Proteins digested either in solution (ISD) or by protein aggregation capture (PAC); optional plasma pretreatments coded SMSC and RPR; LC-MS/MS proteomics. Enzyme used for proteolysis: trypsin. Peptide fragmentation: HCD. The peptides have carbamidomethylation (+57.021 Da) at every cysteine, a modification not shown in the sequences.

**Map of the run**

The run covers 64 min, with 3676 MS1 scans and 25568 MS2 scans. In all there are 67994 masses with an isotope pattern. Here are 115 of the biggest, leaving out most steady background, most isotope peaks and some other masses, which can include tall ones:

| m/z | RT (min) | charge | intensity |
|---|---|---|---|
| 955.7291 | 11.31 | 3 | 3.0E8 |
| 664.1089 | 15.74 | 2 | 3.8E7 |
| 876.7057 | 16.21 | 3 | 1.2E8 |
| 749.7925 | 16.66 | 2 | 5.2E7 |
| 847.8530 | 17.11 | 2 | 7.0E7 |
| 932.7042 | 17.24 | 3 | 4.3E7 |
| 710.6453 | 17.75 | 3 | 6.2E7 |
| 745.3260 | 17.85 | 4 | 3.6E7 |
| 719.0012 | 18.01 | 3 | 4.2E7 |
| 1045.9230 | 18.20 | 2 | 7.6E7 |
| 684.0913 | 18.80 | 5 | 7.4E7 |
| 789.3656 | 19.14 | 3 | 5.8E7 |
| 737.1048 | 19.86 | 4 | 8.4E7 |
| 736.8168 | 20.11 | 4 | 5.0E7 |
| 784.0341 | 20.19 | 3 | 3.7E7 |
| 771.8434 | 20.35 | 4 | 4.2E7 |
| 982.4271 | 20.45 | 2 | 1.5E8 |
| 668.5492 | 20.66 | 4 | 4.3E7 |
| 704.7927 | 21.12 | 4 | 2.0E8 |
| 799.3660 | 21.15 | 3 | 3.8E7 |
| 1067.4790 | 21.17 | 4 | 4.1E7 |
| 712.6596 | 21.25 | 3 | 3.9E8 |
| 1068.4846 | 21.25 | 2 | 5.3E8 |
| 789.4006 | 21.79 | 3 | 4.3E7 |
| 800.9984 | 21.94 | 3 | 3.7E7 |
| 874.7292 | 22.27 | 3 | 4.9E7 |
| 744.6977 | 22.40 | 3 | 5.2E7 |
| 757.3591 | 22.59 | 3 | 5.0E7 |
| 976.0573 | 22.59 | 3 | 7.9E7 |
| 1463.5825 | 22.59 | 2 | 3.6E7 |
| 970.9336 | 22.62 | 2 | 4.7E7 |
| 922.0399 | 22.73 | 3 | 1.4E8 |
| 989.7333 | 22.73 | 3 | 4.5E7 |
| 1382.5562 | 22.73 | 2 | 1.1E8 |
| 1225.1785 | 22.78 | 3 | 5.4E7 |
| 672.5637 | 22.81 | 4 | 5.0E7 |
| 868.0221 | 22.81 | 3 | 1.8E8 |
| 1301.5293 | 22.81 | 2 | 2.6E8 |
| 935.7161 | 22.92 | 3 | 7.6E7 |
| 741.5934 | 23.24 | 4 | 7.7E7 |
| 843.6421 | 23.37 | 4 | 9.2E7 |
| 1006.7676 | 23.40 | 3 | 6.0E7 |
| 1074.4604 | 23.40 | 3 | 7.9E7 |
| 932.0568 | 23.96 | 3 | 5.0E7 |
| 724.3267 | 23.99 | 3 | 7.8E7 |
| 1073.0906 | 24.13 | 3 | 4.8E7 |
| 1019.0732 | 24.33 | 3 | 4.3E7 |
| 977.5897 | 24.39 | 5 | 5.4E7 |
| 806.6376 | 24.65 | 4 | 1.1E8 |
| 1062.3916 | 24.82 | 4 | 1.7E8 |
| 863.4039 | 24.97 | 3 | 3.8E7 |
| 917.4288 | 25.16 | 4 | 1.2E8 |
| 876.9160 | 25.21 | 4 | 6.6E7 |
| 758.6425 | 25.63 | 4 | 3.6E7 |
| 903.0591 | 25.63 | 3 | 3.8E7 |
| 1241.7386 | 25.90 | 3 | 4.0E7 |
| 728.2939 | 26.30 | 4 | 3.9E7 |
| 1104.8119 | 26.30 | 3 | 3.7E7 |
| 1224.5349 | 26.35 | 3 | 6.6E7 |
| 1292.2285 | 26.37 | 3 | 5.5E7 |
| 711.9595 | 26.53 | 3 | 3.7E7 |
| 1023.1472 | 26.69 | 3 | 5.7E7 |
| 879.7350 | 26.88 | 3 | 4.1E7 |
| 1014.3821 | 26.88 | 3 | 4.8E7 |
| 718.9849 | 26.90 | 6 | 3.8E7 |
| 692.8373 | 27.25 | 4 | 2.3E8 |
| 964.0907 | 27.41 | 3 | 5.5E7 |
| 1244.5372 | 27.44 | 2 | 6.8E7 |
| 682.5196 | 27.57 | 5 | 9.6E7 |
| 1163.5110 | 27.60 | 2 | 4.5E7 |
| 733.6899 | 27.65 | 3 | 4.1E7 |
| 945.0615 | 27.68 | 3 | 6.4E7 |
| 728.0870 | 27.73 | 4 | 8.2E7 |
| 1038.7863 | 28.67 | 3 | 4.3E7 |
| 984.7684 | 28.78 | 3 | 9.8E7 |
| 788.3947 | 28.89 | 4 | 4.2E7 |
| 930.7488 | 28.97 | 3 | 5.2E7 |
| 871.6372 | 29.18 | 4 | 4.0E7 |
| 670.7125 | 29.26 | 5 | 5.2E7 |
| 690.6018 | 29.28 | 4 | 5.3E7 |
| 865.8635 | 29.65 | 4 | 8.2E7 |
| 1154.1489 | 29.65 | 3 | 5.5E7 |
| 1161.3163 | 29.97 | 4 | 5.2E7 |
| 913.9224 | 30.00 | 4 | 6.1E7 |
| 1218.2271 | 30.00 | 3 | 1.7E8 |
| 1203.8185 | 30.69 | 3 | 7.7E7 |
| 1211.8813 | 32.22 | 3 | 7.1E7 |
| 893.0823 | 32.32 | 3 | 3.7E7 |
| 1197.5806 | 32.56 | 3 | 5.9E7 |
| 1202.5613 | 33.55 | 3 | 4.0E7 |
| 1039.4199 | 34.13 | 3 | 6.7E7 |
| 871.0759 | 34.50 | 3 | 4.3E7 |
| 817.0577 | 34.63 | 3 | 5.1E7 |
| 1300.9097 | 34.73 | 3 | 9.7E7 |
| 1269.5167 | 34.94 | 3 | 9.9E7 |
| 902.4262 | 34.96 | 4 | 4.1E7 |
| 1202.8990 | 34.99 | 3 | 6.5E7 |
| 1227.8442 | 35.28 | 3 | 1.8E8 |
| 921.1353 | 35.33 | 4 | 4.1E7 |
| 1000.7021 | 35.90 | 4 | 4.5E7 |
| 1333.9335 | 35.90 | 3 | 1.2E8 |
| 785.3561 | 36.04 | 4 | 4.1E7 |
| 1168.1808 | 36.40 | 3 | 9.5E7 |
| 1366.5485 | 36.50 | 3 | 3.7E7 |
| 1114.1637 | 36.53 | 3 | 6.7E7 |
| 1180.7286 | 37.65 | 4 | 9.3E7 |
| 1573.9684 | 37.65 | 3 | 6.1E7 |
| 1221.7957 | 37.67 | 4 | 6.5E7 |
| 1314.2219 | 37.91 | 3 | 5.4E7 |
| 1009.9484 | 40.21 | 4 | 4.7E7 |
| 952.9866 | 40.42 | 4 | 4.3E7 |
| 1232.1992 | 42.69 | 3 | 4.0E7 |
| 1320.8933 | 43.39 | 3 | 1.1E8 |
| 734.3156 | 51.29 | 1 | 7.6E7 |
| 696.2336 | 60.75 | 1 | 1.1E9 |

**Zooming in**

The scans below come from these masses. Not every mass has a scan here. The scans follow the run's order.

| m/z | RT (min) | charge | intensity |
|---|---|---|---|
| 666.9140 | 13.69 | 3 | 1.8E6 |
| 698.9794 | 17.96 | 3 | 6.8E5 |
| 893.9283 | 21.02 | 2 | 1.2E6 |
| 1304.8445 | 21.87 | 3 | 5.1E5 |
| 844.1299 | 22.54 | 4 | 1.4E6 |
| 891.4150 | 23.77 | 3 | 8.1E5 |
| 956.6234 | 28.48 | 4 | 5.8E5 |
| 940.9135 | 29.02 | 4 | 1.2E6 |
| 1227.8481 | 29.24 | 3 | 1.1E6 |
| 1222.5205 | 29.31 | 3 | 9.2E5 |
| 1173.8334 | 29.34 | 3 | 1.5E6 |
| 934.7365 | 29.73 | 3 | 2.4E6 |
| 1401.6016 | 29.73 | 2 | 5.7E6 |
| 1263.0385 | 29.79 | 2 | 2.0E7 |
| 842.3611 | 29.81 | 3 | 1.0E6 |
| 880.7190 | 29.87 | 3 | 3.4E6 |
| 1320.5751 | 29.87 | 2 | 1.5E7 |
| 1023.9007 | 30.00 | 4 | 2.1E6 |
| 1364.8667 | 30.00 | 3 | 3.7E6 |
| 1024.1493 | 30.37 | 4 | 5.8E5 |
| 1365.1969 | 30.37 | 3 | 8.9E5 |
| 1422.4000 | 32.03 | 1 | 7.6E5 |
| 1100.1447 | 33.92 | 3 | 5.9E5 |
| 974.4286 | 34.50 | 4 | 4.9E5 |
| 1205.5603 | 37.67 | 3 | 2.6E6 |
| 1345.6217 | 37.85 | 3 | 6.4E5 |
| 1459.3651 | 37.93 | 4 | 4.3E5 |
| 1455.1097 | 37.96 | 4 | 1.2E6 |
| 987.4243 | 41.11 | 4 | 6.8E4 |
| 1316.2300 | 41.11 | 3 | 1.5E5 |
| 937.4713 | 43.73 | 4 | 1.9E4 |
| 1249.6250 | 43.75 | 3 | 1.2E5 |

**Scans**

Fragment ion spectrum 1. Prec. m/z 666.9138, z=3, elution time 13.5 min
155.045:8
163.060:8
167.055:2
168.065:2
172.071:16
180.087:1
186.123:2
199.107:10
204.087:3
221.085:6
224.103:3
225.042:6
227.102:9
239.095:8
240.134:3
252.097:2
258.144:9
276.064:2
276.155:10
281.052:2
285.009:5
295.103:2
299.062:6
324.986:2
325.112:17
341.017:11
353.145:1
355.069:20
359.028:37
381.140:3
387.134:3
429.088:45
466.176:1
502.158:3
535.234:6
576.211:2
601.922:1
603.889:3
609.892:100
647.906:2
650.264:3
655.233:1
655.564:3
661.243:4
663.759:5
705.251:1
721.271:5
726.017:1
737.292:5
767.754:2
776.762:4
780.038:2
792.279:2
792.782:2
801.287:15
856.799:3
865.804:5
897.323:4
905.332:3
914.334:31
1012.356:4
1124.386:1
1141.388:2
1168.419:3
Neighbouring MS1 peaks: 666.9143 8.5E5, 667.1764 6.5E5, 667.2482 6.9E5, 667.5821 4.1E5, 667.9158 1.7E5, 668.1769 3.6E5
What each peak is:
mz,ion
276.155,y2+
535.234,y5+
650.264,y6+
737.292,y7+
897.323,y8+
1012.356,y9+
1141.388,y10+
663.759,y12++
721.271,y13++
801.287,y14++
865.804,y15++
914.334,y16++
609.892,y16+++
647.906,y17+++
172.071,b2+
258.144,y2-H2O+
792.279,y14-H2O++
856.799,y15-H2O++
905.332,y16-H2O++
155.045,b2-NH3+
252.097,b3-NH3+
381.140,b4-NH3+
661.243,precursor-NH3+++
387.134,int(PEC)
502.158,int(PECD)
792.782,y14-H2O++ isotope
Potential peptides:
1. GNPECDGKEDCSDGSDEK | 99%

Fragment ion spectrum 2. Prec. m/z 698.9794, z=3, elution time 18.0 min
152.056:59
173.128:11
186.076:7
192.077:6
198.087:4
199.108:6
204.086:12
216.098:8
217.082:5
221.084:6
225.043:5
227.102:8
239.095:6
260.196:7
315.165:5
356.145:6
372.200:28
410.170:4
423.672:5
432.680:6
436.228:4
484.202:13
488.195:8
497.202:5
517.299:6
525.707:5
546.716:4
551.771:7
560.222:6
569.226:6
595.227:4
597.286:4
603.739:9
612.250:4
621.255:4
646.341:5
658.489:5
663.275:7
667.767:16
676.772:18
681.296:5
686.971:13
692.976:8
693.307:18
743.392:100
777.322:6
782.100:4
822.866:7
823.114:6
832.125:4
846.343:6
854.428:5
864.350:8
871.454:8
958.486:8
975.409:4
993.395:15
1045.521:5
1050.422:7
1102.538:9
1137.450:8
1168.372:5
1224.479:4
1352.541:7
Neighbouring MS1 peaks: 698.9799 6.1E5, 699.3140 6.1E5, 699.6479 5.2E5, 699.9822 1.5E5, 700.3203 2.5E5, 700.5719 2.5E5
What each peak is:
mz,ion
260.196,y2+
517.299,y4+
646.341,y5+
743.392,y6+
372.200,y6++
871.454,y7+
436.228,y7++
958.486,y8+
1045.521,y9+
1102.538,y10+
551.771,y10++
315.165,b3+
663.275,b6+
777.322,b7+
864.350,b8+
432.680,b8++
993.395,b9+
497.202,b9++
1050.422,b10+
525.707,b10++
1137.450,b11+
569.226,b11++
1224.479,b12+
1352.541,b13+
676.772,b13++
854.428,y7-NH3+
975.409,y18-NH3++
846.343,b8-H2O+
423.672,b8-H2O++
488.195,b9-H2O++
560.222,b11-H2O++
603.739,b12-H2O++
667.767,b13-H2O++
692.976,precursor-H2O+++
693.307,precursor-NH3+++
198.087,int(TN-H2O)
199.108,int(PE-CO)
216.098,int(TN)
217.082,int(SE)
227.102,int(PE)
356.145,int(PEE)
484.202,int(QPEE)
597.286,int(PEEQL)
Potential peptides:
1. KADSCTNSEGSSQPEEQLK | 99%

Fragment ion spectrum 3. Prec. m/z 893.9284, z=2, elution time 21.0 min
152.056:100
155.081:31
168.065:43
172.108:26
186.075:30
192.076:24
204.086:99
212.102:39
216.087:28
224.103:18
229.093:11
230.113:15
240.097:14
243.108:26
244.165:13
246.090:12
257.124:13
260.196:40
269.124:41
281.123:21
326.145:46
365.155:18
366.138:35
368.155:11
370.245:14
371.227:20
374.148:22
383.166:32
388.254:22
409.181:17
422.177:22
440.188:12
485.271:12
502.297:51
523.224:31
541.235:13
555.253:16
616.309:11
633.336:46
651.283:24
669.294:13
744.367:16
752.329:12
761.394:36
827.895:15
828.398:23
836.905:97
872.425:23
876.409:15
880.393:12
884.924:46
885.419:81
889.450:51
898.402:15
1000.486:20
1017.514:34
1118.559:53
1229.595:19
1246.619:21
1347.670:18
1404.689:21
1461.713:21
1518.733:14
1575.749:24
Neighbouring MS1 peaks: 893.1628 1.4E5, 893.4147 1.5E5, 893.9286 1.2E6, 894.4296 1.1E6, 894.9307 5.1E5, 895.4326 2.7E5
What each peak is:
mz,ion
260.196,y2+
388.254,y3+
502.297,y4+
633.336,y5+
761.394,y6+
889.450,y7+
1017.514,y8+
1118.559,y9+
1246.619,y10+
1347.670,y11+
1404.689,y12+
1461.713,y13+
1518.733,y14+
1575.749,y15+
836.905,y16++
212.102,b3+
269.124,b4+
326.145,b5+
383.166,b6+
440.188,b7+
541.235,b8+
669.294,b9+
898.402,b11+
370.245,y3-H2O+
371.227,y3-NH3+
485.271,y4-NH3+
616.309,y5-NH3+
744.367,y6-NH3+
872.425,y7-NH3+
1000.486,y8-NH3+
1229.595,y10-NH3+
827.895,y16-H2O++
828.398,y16-NH3++
365.155,b6-H2O+
422.177,b7-H2O+
523.224,b8-H2O+
651.283,b9-H2O+
752.329,b10-H2O+
880.393,b11-H2O+
884.924,precursor-H2O++
885.419,precursor-NH3++
155.081,int(GP)
229.093,int(GGGG)
230.113,int(TQ)
243.108,int(NQ)
246.090,int(MN)
257.124,int(QQ)
374.148,int(QMN)
Potential peptides:
1. GGPGGGGTQTQQQMNQLK | 99%

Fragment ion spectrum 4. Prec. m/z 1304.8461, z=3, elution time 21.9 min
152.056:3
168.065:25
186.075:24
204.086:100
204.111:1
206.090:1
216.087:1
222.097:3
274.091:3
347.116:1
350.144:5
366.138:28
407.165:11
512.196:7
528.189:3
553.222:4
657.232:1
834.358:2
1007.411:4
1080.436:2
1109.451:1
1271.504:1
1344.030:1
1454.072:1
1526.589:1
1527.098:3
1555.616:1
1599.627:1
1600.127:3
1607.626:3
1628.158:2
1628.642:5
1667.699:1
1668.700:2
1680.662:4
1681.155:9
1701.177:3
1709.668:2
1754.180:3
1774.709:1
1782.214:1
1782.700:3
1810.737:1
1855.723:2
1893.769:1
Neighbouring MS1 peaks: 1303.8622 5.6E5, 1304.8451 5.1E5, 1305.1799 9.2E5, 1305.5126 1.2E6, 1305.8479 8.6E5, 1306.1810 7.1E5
What each peak is: -
Potential peptides: no confident match

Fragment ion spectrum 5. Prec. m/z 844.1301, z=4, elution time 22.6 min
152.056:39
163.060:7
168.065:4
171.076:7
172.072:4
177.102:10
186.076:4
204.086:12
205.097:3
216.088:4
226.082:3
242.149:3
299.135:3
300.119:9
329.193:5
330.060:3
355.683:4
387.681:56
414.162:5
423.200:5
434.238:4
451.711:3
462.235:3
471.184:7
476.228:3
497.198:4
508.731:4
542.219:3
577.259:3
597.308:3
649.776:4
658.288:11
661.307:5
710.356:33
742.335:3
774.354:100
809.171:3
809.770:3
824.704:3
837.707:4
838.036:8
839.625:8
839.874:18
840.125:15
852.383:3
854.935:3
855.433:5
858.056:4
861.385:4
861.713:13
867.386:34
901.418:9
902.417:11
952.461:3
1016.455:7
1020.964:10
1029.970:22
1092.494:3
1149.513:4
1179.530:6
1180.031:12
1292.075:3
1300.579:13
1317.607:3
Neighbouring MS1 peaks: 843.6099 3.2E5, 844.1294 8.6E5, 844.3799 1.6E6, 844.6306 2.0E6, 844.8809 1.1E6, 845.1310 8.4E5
What each peak is: -
Potential peptides: unassigned

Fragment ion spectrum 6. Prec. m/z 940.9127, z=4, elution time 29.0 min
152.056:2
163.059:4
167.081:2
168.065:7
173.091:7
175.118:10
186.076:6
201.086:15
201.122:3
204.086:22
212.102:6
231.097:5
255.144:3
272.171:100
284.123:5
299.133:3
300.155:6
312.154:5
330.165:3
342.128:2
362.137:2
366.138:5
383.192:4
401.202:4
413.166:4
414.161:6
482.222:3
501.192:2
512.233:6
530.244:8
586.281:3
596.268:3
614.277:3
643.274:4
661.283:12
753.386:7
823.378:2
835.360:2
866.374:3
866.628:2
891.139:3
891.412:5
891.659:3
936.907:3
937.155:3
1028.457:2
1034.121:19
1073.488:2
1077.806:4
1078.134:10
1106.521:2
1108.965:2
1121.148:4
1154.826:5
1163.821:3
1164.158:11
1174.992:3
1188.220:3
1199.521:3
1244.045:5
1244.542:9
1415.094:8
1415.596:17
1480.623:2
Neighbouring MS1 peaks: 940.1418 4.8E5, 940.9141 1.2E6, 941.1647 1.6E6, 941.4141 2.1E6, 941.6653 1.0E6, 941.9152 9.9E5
What each peak is:
mz,ion
175.118,y1+
272.171,y2+
753.386,y7+
1106.521,y10+
1073.488,y20++
1244.045,y23++
1034.121,y29+++
1077.806,y30+++
201.086,b2+
300.155,b3+
401.202,b4+
530.244,b5+
661.283,b6+
1163.821,b33+++
255.144,y2-NH3+
383.192,b4-H2O+
512.233,b5-H2O+
643.274,b6-H2O+
173.091,a2+
201.122,int(VT)
212.102,int(PN)
231.097,int(TE)
284.123,int(PAD)
299.133,int(PNS)
312.154,int(EVT-H2O)
330.165,int(EVT)
342.128,int(PED)
362.137,int(TEM)
413.166,int(PEDA)
414.161,int(PNSD)
482.222,int(PTPAD)
501.192,int(PNSDS)
614.277,int(PNSDSL)
1078.134,y30+++ isotope
1164.158,b33+++ isotope
1244.542,y23++ isotope
Potential peptides:
1. AEVTEMPNSDSLPEDAEVHCDSAAVSHEPTPADPR | 90%

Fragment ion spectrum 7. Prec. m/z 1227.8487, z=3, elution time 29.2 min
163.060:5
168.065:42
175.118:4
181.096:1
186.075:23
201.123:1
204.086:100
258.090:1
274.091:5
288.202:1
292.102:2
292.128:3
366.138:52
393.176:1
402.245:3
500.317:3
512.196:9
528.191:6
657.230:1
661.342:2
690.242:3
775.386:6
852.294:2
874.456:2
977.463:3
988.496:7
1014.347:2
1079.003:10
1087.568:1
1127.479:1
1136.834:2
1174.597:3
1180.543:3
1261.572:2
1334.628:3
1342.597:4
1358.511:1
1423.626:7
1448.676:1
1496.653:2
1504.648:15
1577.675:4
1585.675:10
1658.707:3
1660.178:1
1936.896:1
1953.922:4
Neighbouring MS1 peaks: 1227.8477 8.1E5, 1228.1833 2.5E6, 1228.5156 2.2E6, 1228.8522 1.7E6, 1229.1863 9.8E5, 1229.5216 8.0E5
What each peak is:
mz,ion
175.118,y1+
288.202,y2+
402.245,y3+
661.342,y5+
775.386,y6+
874.456,y7+
988.496,y8+
1087.568,y9+
1174.597,y10+
1334.628,y11+
1448.676,y12+
292.128,b2+
393.176,b3+
168.065,HexNAc-2H2O
186.075,HexNAc-H2O
204.086,HexNAc
366.138,HexHexNAc
512.196,HexHexNAcFuc
528.191,Hex2HexNAc
977.463,Y0++
1079.003,Y1++
1180.543,Y2++
1261.572,Y3++
1342.597,Y4++
1423.626,Y5++
1953.922,Y0+
Potential peptides:
1. YQTLNCSVNVNCVNIR plus an N-glycan near 1728 Da; its composition is open | 90%

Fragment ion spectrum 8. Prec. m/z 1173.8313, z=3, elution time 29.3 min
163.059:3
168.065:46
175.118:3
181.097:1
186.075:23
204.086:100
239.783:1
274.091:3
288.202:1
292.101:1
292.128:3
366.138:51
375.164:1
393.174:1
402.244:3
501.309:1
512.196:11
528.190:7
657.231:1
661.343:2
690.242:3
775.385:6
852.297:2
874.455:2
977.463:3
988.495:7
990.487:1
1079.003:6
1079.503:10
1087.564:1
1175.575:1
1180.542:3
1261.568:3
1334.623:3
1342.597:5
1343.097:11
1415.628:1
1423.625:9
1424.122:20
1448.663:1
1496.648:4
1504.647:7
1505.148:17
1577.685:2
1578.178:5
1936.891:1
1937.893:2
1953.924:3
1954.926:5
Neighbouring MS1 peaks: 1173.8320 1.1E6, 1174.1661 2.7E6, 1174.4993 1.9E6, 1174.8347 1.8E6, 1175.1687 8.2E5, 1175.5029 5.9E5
What each peak is:
mz,ion
175.118,y1+
288.202,y2+
402.244,y3+
501.309,y4+
661.343,y5+
775.385,y6+
874.455,y7+
988.495,y8+
1087.564,y9+
1334.623,y11+
1448.663,y12+
292.128,b2+
393.174,b3+
375.164,b3-H2O+
168.065,HexNAc-2H2O
186.075,HexNAc-H2O
204.086,HexNAc
366.138,HexHexNAc
512.196,HexHexNAcFuc
528.190,Hex2HexNAc
977.463,Y0++
1079.003,Y1++
1180.542,Y2++
1261.568,Y3++
1342.597,Y4++
1423.625,Y5++
1953.924,Y0+
1079.503,Y1++ isotope
1343.097,Y4++ isotope
1424.122,Y5++ isotope
1954.926,Y0+ isotope
Potential peptides:
1. YQTLNCSVNVNCVNIR with an N-glycan of about 1566 Da, composition not settled | 90%

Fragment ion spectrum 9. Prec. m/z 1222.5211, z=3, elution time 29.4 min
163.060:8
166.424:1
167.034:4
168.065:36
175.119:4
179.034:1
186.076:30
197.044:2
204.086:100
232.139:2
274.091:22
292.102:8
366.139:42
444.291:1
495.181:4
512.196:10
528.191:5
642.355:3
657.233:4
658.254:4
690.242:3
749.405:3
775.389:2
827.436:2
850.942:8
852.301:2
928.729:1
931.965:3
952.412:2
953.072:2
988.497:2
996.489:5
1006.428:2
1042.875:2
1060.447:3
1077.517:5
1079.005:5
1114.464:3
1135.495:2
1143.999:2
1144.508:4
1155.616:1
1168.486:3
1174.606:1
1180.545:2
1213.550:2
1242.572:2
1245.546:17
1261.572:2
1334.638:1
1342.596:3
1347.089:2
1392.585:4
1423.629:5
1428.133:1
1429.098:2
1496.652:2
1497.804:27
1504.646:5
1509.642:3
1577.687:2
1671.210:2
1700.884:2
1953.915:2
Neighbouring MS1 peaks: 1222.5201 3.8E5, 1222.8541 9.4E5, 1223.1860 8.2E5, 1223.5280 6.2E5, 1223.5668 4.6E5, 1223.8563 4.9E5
What each peak is:
mz,ion
175.119,y1+
775.389,y6+
988.497,y8+
1174.606,y10+
1334.638,y11+
168.065,HexNAc-2H2O
186.076,HexNAc-H2O
204.086,HexNAc
366.139,HexHexNAc
512.196,HexHexNAcFuc
528.191,Hex2HexNAc
1079.005,Y1++
1180.545,Y2++
1261.572,Y3++
1342.596,Y4++
1423.629,Y5++
1953.915,Y0+
Potential peptides:
1. YQTLNCSVNVNCVNIR carrying about 1712 Da of N-glycan of unsettled composition | 90%

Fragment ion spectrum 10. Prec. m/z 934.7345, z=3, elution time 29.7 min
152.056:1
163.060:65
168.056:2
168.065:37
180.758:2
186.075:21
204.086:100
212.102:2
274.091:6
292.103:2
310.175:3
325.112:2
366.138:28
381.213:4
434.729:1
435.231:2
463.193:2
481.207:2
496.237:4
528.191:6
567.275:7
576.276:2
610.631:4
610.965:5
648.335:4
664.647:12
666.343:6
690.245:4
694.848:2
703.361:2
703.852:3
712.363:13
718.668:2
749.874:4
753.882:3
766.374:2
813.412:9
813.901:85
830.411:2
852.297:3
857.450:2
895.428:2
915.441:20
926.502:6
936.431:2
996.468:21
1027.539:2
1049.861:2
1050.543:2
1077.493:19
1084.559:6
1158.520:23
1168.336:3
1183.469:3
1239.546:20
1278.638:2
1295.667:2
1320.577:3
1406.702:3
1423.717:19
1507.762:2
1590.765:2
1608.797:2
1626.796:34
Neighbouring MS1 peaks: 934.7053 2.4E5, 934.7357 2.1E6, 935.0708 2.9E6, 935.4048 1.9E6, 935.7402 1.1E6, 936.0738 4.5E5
What each peak is:
mz,ion
310.175,y2+
381.213,y3+
496.237,y4+
567.275,y5+
666.343,y6+
813.412,y7+
926.502,y8+
1027.539,y9+
1084.559,y10+
1295.667,y12+
648.335,y12++
857.450,b9+
1278.638,y12-NH3+
481.207,b6-NH3+
168.065,HexNAc-2H2O
186.075,HexNAc-H2O
204.086,HexNAc
366.138,HexHexNAc
528.191,Hex2HexNAc
610.631,Y2+++
664.647,Y3+++
712.363,Y0++
718.668,Y4+++
813.901,Y1++
915.441,Y2++
996.468,Y3++
1077.493,Y4++
1158.520,Y5++
1423.717,Y0+
1626.796,Y1+
212.102,int(PN)
610.965,Y2+++ isotope
Potential peptides:
1. AGPNGTLFVADAYK plus an N-glycan near 1378 Da; its composition is open | 90%

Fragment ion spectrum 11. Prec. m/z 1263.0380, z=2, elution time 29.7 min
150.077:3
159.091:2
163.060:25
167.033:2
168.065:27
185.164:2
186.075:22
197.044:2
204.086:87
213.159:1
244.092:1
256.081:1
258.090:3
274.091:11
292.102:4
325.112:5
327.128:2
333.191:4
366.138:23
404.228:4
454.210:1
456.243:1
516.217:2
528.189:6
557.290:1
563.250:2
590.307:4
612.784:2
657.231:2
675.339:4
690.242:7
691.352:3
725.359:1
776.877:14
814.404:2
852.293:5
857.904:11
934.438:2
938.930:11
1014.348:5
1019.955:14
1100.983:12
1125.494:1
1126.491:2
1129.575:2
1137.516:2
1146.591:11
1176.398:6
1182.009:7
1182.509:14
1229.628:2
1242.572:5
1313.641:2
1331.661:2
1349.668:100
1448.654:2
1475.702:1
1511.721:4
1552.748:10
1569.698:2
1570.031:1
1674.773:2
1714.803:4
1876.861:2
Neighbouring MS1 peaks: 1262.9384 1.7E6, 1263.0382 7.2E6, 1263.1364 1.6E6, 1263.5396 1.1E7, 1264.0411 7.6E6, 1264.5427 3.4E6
What each peak is:
mz,ion
333.191,y2+
404.228,y3+
590.307,y4+
691.352,y5+
934.438,y7+
213.159,b2+
456.243,b4+
557.290,b5+
814.404,b7+
725.359,b6-H2O+
185.164,a2+
168.065,HexNAc-2H2O
186.075,HexNAc-H2O
204.086,HexNAc
366.138,HexHexNAc
528.189,Hex2HexNAc
675.339,Y1++
776.877,Y2++
857.904,Y3++
938.930,Y4++
1019.955,Y5++
1146.591,Y0+
1349.668,Y1+
1552.748,Y2+
1714.803,Y3+
1876.861,Y4+
244.092,int(NE)
159.091,immonium W
Potential peptides:
1. VINETWAWK plus an N-glycan near 1378 Da; its composition is open | 90%

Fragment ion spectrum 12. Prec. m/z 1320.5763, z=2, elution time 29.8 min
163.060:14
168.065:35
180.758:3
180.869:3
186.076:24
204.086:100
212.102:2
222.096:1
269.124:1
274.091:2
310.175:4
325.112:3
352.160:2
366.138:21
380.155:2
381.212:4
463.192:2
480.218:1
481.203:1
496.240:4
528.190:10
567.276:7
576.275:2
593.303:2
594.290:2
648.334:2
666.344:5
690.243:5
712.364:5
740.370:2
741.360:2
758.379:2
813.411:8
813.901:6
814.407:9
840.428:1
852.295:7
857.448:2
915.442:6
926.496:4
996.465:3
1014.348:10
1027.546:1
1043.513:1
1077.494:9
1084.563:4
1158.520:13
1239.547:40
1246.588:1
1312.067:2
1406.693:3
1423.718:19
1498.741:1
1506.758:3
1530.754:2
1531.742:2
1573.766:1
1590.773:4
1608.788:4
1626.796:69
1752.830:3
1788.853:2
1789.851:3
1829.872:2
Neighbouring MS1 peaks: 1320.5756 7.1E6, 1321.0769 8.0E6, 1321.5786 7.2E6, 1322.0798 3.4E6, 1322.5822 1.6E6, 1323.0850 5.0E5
What each peak is:
mz,ion
310.175,y2+
381.212,y3+
496.240,y4+
567.276,y5+
666.344,y6+
813.411,y7+
926.496,y8+
1027.546,y9+
1084.563,y10+
648.334,y12++
758.379,b8+
857.448,b9+
1043.513,b11+
380.155,b5-NH3+
480.218,b6-H2O+
481.203,b6-NH3+
593.303,b7-H2O+
594.290,b7-NH3+
740.370,b8-H2O+
741.360,b8-NH3+
840.428,b9-NH3+
168.065,HexNAc-2H2O
186.076,HexNAc-H2O
204.086,HexNAc
366.138,HexHexNAc
528.190,Hex2HexNAc
712.364,Y0++
813.901,Y1++
915.442,Y2++
996.465,Y3++
1077.494,Y4++
1158.520,Y5++
1423.718,Y0+
1626.796,Y1+
1829.872,Y2+
212.102,int(PN)
269.124,int(GPN)
814.407,Y1++ isotope
Potential peptides:
1. AGPN[+1216.4229]GTLFVADAYK | 90%

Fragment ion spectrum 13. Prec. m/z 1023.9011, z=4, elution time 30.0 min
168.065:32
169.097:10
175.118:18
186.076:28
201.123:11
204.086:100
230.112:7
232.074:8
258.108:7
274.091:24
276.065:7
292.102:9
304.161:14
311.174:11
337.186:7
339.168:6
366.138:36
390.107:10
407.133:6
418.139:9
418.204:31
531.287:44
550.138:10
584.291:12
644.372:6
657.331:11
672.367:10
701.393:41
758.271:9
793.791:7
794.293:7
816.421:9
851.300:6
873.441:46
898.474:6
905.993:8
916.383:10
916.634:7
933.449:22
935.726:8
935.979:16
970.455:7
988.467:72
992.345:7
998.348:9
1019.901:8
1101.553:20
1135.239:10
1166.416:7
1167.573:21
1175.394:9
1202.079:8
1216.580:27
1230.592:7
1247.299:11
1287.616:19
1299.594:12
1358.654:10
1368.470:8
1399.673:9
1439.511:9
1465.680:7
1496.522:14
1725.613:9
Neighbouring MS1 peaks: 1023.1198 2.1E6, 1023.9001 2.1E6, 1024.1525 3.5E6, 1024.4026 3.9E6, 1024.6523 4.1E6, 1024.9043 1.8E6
What each peak is:
mz,ion
175.118,y1+
304.161,y2+
418.204,y3+
531.287,y4+
644.372,y5+
701.393,y6+
816.421,y7+
873.441,y8+
988.467,y9+
1101.553,y10+
1216.580,y11+
1287.616,y12+
1358.654,y13+
276.065,b2+
390.107,b3+
550.138,b4+
1175.394,b9+
758.271,b12++
793.791,b13++
851.300,b14++
1166.416,b20++
1496.522,b27++
970.455,y9-H2O+
232.074,int(AC)
258.108,int(AAD)
418.139,int(DACA)
794.293,b13++ isotope
Potential peptides:
1. CDNCPYNHNPDQADTDNNGEGDACAADIDGDGILNER | 99%

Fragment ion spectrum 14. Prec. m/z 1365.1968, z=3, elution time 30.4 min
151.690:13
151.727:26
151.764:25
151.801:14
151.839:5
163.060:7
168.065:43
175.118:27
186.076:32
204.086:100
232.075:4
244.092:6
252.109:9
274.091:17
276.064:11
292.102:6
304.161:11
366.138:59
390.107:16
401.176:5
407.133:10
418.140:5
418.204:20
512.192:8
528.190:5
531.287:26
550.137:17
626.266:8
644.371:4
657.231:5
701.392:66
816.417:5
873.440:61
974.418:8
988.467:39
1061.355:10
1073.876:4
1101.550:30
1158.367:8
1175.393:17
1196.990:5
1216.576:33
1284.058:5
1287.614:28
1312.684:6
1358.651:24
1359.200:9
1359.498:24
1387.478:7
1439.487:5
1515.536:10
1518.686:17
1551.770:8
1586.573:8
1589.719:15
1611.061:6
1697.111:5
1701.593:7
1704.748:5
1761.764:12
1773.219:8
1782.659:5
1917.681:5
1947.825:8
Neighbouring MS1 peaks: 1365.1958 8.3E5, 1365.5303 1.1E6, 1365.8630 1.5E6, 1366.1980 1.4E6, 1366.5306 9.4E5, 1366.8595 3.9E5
Compared with scan 13, this peptide measures about 0.99 Da heavier. The peaks in common include scan 13's y6+, y7+, y8+, y9+, y10+, y11+, y12+ and y13+.
What each peak is:
mz,ion
175.118,y1+
304.161,y2+
418.204,y3+
531.287,y4+
644.371,y5+
701.392,y6+
816.417,y7+
873.440,y8+
988.467,y9+
1101.550,y10+
1216.576,y11+
1287.614,y12+
1358.651,y13+
1518.686,y14+
1589.719,y15+
1704.748,y16+
1761.764,y17+
1947.825,y19+
974.418,y19++
1196.990,y23++
276.064,b2+
390.107,b3+
550.137,b4+
1061.355,b8+
1175.393,b9+
1387.478,b11+
1515.536,b12+
1586.573,b13+
1701.593,b14+
1917.681,b16+
1073.876,b18++
1611.061,b29++
401.176,y3-NH3+
1158.367,b9-NH3+
1359.200,precursor-H2O+++
232.075,int(AC)
244.092,int(DQ)
252.109,int(NH)
418.140,int(DACA)
626.266,int(PYNHN)
Potential peptides:
1. CDNCPYNHNPDQADTDNN[+0.9840]GEGDACAADIDGDGILNER | 85%
2. CDNCPYNHNPDQADTDN[+0.9840]NGEGDACAADIDGDGILNER | 10%

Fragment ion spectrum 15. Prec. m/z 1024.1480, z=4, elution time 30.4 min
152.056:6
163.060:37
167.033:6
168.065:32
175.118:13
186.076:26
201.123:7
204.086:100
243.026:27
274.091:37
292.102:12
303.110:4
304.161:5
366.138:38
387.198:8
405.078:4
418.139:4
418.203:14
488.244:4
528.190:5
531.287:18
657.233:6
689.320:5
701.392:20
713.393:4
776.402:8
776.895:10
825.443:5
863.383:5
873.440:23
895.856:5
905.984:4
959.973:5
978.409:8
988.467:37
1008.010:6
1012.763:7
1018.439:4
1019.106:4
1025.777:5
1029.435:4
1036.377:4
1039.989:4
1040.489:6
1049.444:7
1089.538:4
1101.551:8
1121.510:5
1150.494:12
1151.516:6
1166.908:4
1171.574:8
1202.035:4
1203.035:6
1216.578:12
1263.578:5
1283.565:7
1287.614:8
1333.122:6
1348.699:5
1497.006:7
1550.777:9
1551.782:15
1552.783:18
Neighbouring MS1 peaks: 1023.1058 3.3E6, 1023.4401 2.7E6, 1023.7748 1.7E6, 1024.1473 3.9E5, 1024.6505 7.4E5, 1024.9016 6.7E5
What each peak is:
mz,ion
175.118,y1+
304.161,y2+
418.203,y3+
531.287,y4+
701.392,y6+
873.440,y8+
988.467,y9+
1101.551,y10+
1216.578,y11+
1287.614,y12+
1166.908,b20++
1497.006,b27++
303.110,int(ACA)
418.139,int(DACA)
Potential peptides:
1. CDNCPYNHNPDQADTDNN[+0.9840]GEGDACAADIDGDGILNER | 40%
2. CDN[+0.9840]CPYNHNPDQADTDNNGEGDACAADIDGDGILNER | 10%
3. CDNCPYNHN[+0.9840]PDQADTDNNGEGDACAADIDGDGILNER | 10%
4. CDNCPYNHNPDQADTDN[+0.9840]NGEGDACAADIDGDGILNER | 10%

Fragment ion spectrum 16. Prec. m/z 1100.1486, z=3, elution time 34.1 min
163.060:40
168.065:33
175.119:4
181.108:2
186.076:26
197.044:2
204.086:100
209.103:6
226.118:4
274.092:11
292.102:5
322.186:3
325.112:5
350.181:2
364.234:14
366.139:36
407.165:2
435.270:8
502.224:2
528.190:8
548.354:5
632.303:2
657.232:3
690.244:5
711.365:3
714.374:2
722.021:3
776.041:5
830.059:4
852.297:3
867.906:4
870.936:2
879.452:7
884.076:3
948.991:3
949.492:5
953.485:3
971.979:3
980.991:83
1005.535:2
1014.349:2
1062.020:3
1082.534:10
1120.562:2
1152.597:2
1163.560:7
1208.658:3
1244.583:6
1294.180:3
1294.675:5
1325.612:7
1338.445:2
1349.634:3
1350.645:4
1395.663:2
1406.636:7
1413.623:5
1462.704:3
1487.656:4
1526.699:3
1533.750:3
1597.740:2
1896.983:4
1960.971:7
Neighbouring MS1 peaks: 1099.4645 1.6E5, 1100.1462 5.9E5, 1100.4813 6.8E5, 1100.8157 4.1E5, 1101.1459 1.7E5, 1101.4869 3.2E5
What each peak is:
mz,ion
175.119,y1+
364.234,b3+
435.270,b4+
548.354,b5+
1152.597,b11+
168.065,HexNAc-2H2O
186.076,HexNAc-H2O
204.086,HexNAc
366.139,HexHexNAc
528.190,Hex2HexNAc
722.021,Y2+++
776.041,Y3+++
830.059,Y4+++
879.452,Y0++
884.076,Y5+++
980.991,Y1++
1082.534,Y2++
1163.560,Y3++
1244.583,Y4++
1325.612,Y5++
1960.971,Y1+
181.108,int(HA-CO)
209.103,int(HA)
322.186,int(LHA)
Potential peptides:
1. LLHALGGDDFLGM[+15.9949]LNR plus an N-glycan near 1541 Da; its composition is open | 90%

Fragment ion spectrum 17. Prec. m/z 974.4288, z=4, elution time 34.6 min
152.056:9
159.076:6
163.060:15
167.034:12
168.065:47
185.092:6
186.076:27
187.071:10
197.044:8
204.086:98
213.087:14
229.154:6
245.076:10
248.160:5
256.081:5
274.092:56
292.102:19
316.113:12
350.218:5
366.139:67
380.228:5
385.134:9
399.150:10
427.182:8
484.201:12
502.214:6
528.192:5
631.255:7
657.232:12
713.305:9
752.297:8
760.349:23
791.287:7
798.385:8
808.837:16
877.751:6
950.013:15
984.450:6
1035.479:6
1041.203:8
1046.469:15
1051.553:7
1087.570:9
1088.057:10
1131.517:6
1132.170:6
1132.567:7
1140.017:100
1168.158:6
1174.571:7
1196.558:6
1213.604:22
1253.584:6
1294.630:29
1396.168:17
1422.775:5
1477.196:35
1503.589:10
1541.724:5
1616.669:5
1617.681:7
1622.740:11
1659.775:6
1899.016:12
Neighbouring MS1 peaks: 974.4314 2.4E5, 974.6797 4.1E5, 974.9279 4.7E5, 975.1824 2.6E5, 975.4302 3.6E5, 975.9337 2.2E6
What each peak is:
mz,ion
248.160,y2+
1046.469,y9+
1174.571,y10+
984.450,y17++
1140.017,y20++
760.349,y20+++
1196.558,y21++
1253.584,y22++
1035.479,y28+++
187.071,b2+
316.113,b3+
502.214,b5+
631.255,b6+
791.287,b7+
1503.589,b14+
1616.669,b15+
385.134,b4-H2O+
484.201,b5-H2O+
159.076,a2+
399.150,int(PDAD)
427.182,int(PDVD)
1617.681,b15+ isotope
Potential peptides:
1. DAESVECPDADSLNIPDVDEEGYSIKPETNQNDTK | 90%

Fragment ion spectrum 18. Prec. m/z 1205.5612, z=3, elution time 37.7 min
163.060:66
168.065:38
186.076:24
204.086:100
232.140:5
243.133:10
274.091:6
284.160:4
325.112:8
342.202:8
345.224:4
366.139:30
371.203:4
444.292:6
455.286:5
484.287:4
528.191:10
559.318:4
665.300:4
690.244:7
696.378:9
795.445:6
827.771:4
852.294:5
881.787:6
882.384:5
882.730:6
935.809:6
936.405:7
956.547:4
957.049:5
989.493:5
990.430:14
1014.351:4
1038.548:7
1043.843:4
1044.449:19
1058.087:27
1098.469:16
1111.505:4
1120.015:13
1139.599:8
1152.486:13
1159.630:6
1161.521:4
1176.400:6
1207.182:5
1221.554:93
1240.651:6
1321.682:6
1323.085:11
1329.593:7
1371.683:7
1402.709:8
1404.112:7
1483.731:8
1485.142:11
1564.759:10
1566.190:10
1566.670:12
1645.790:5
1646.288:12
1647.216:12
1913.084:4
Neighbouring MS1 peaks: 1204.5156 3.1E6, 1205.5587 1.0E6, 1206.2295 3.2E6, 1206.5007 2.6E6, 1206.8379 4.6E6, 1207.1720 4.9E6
What each peak is:
mz,ion
371.203,y3+
484.287,y4+
243.133,b2+
342.202,b3+
455.286,b4+
1038.548,b10-NH3+
168.065,HexNAc-2H2O
186.076,HexNAc-H2O
204.086,HexNAc
366.139,HexHexNAc
528.191,Hex2HexNAc
956.547,Y0++
1058.087,Y1++
1159.630,Y2++
1240.651,Y3++
1321.682,Y4++
1402.709,Y5++
957.049,Y0++ isotope
Potential peptides:
1. IEVLVSNATQFIILHSK with an N-glycan of about 1703 Da, composition not settled | 90%

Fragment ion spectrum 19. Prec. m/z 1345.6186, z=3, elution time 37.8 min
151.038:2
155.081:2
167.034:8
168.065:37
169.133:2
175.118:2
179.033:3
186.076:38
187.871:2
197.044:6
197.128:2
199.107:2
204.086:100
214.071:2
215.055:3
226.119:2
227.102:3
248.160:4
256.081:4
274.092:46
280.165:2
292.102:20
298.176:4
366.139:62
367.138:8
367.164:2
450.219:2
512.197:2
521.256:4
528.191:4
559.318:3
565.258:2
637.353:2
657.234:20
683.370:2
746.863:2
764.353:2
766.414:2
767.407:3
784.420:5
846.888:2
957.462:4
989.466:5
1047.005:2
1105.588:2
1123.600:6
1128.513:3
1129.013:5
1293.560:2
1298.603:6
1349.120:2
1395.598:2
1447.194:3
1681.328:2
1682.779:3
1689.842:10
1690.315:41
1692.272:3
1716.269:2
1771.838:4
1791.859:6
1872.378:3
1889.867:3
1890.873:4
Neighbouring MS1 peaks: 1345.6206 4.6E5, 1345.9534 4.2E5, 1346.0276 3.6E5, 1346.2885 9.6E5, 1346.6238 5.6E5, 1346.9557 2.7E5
What each peak is: -
Potential peptides: unassigned

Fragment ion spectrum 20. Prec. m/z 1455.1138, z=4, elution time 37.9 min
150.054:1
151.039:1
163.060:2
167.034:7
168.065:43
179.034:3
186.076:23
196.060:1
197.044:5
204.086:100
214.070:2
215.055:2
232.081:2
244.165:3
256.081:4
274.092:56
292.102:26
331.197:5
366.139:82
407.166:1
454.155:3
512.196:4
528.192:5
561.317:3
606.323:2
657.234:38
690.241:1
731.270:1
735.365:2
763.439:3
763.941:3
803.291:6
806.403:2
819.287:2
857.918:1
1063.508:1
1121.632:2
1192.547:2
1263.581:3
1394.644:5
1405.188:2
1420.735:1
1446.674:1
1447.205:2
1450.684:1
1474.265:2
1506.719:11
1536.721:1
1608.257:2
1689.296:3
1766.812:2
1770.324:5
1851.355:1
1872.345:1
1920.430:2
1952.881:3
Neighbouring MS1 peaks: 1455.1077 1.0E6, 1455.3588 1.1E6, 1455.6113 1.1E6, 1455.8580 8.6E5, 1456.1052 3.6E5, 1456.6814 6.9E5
What each peak is:
mz,ion
244.165,y2+
331.197,y3+
606.323,y5+
735.365,y6+
806.403,y7+
1063.508,y9+
1192.547,y10+
1263.581,y11+
1536.721,y14+
1766.812,y16+
168.065,HexNAc-2H2O
186.076,HexNAc-H2O
204.086,HexNAc
274.092,NeuAc-H2O
292.102,NeuAc
366.139,HexHexNAc
512.196,HexHexNAcFuc
528.192,Hex2HexNAc
657.234,HexHexNAcNeuAc
1405.188,Y0++
1506.719,Y1++
1608.257,Y2++
1689.296,Y3++
1770.324,Y4++
Potential peptides:
1. LPTQN[+3007.0580]ITFQTESSVAEQEAEFQSPK isolated at M+1 | 90%

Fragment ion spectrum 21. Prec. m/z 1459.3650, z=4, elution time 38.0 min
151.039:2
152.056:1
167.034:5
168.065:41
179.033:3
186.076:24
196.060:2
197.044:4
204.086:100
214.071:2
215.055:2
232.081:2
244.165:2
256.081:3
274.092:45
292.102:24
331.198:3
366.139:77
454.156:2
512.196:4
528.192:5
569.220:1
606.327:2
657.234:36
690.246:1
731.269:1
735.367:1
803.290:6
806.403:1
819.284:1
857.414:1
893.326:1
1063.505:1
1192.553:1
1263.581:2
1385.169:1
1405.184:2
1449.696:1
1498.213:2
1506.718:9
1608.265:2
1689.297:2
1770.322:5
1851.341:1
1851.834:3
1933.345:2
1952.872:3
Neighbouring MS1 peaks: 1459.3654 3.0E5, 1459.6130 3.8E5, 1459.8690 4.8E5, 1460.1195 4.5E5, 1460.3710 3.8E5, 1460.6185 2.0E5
What each peak is:
mz,ion
244.165,y2+
331.198,y3+
606.327,y5+
735.367,y6+
806.403,y7+
1063.505,y9+
1192.553,y10+
1263.581,y11+
1449.696,y13+
168.065,HexNAc-2H2O
186.076,HexNAc-H2O
204.086,HexNAc
274.092,NeuAc-H2O
292.102,NeuAc
366.139,HexHexNAc
512.196,HexHexNAcFuc
528.192,Hex2HexNAc
657.234,HexHexNAcNeuAc
1405.184,Y0++
1506.718,Y1++
1608.265,Y2++
1689.297,Y3++
1770.322,Y4++
1851.341,Y5++
1851.834,Y5++ isotope
Potential peptides:
1. LPTQNITFQTESSVAEQEAEFQSPK, glycosylated (about 3024 Da of glycan, composition uncertain), taking the precursor as the M+1 isotope peak | 90%

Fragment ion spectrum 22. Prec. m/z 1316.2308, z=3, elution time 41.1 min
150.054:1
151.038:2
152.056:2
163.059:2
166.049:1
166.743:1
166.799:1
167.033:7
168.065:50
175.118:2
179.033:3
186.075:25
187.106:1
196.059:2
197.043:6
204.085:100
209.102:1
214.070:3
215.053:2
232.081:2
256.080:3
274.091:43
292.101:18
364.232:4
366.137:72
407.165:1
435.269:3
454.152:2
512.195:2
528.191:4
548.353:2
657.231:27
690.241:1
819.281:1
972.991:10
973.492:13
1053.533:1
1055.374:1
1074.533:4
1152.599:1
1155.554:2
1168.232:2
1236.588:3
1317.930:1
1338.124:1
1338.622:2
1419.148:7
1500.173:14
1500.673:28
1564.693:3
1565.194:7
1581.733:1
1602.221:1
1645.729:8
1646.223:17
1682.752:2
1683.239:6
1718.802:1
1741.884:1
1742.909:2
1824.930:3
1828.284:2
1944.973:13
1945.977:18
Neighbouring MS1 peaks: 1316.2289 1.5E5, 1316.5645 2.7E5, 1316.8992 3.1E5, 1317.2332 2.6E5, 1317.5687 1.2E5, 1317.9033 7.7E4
What each peak is:
mz,ion
175.118,y1+
364.232,b3+
435.269,b4+
548.353,b5+
1152.599,b11+
168.065,HexNAc-2H2O
186.075,HexNAc-H2O
204.085,HexNAc
274.091,NeuAc-H2O
292.101,NeuAc
366.137,HexHexNAc
528.191,Hex2HexNAc
657.231,HexHexNAcNeuAc
972.991,Y1++
1074.533,Y2++
1155.554,Y3++
1236.588,Y4++
1741.884,Y0+
1944.973,Y1+
209.102,int(HA)
973.492,Y1++ isotope
1945.977,Y1+ isotope
Potential peptides:
1. LLHALGGDDFLGMLNR carrying about 2205 Da of N-glycan of unsettled composition | 90%

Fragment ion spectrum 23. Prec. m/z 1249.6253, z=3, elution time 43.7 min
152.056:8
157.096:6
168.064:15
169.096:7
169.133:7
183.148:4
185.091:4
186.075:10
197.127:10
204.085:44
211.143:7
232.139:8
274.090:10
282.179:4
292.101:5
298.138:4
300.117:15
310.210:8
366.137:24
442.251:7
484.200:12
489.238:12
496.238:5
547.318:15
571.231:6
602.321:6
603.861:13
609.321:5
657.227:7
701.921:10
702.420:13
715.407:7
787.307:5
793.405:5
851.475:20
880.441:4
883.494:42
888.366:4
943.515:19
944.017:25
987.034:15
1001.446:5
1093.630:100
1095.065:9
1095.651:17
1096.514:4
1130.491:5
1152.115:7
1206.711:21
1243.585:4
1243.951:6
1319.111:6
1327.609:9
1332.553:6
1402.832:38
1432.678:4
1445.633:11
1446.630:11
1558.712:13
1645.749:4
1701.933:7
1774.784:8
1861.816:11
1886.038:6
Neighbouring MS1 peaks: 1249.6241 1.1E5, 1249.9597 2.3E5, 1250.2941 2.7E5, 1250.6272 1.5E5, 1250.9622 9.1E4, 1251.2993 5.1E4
What each peak is:
mz,ion
232.139,y2+
489.238,y4+
602.321,y5+
715.407,y6+
883.494,y8+
442.251,y8++
1093.630,y10+
547.318,y10++
1206.711,y11+
603.861,y11++
1402.832,y13+
701.921,y13++
1701.933,y16+
851.475,y16++
1886.038,y18+
943.515,y18++
987.034,y19++
1095.065,y21++
1001.446,b10+
1332.553,b13+
1445.633,b14+
1558.712,b15+
1645.749,b16+
1774.784,b17+
1861.816,b18+
169.096,b2-H2O+
298.138,b3-H2O+
1243.951,precursor-NH3+++
157.096,int(SP-CO)
169.133,int(PV-CO)
183.148,int(LP-CO)
185.091,int(SP)
197.127,int(PV)
211.143,int(LP)
282.179,int(LPA)
300.117,int(PSD)
310.210,int(PVL)
484.200,int(PSPSD)
496.238,int(PSDPV)
609.321,int(PSDPVL)
702.420,y13++ isotope
944.017,y18++ isotope
1446.630,b14+ isotope
Potential peptides:
1. VSEPGTSSQQSDEILSESPSPSDPVLPLPALIQEGR | 90%

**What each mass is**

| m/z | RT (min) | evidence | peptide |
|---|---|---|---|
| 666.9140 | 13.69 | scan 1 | GNPECDGKEDCSDGSDEK |
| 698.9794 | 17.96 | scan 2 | KADSCTNSEGSSQPEEQLK |
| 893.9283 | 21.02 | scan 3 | GGPGGGGTQTQQQMNQLK |
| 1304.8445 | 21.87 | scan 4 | unknown |
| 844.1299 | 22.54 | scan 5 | unknown |
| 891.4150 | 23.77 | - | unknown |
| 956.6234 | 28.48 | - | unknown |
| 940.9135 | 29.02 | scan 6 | AEVTEMPNSDSLPEDAEVHCDSAAVSHEPTPADPR |
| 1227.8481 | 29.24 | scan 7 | YQTLNCSVNVNCVNIR with an N-glycan of about 1728 Da, composition not settled |
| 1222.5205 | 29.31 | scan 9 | YQTLNCSVNVNCVNIR with an N-glycan of about 1712 Da, composition not settled |
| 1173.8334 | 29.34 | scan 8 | YQTLNCSVNVNCVNIR carrying about 1566 Da of N-glycan of unsettled composition |
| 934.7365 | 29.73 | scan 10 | AGPNGTLFVADAYK with an N-glycan of about 1378 Da, composition not settled |
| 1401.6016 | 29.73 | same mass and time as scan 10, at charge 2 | AGPNGTLFVADAYK with an N-glycan of about 1378 Da, composition not settled |
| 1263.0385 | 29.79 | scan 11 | VINETWAWK carrying about 1378 Da of N-glycan of unsettled composition |
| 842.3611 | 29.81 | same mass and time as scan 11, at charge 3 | VINETWAWK carrying about 1378 Da of N-glycan of unsettled composition |
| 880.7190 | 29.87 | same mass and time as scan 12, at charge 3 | AGPN[+1216.4229]GTLFVADAYK |
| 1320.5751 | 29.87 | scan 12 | AGPN[+1216.4229]GTLFVADAYK |
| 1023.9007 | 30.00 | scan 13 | CDNCPYNHNPDQADTDNNGEGDACAADIDGDGILNER |
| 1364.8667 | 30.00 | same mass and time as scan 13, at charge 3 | CDNCPYNHNPDQADTDNNGEGDACAADIDGDGILNER |
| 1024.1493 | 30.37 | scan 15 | CDNCPYNHNPDQADTDNN[+0.9840]GEGDACAADIDGDGILNER (only a guess) |
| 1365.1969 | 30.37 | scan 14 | CDNCPYNHNPDQADTDNN[+0.9840]GEGDACAADIDGDGILNER (site uncertain) |
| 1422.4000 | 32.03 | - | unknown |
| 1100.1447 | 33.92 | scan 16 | LLHALGGDDFLGM[+15.9949]LNR, glycosylated (about 1541 Da of glycan, composition uncertain) |
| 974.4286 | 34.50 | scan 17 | DAESVECPDADSLNIPDVDEEGYSIKPETNQNDTK |
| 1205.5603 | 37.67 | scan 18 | IEVLVSNATQFIILHSK carrying about 1703 Da of N-glycan of unsettled composition |
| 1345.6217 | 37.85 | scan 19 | unknown |
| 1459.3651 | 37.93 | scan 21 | LPTQNITFQTESSVAEQEAEFQSPK plus an N-glycan near 3024 Da; its composition is open, taking the precursor as the M+1 isotope peak |
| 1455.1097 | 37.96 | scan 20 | LPTQN[+3007.0580]ITFQTESSVAEQEAEFQSPK isolated at M+1 |
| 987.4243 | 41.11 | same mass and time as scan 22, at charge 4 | LLHALGGDDFLGMLNR plus an N-glycan near 2205 Da; its composition is open |
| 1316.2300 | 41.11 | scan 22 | LLHALGGDDFLGMLNR with an N-glycan of about 2205 Da, composition not settled |
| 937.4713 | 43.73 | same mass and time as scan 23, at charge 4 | VSEPGTSSQQSDEILSESPSPSDPVLPLPALIQEGR |
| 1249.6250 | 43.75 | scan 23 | VSEPGTSSQQSDEILSESPSPSDPVLPLPALIQEGR |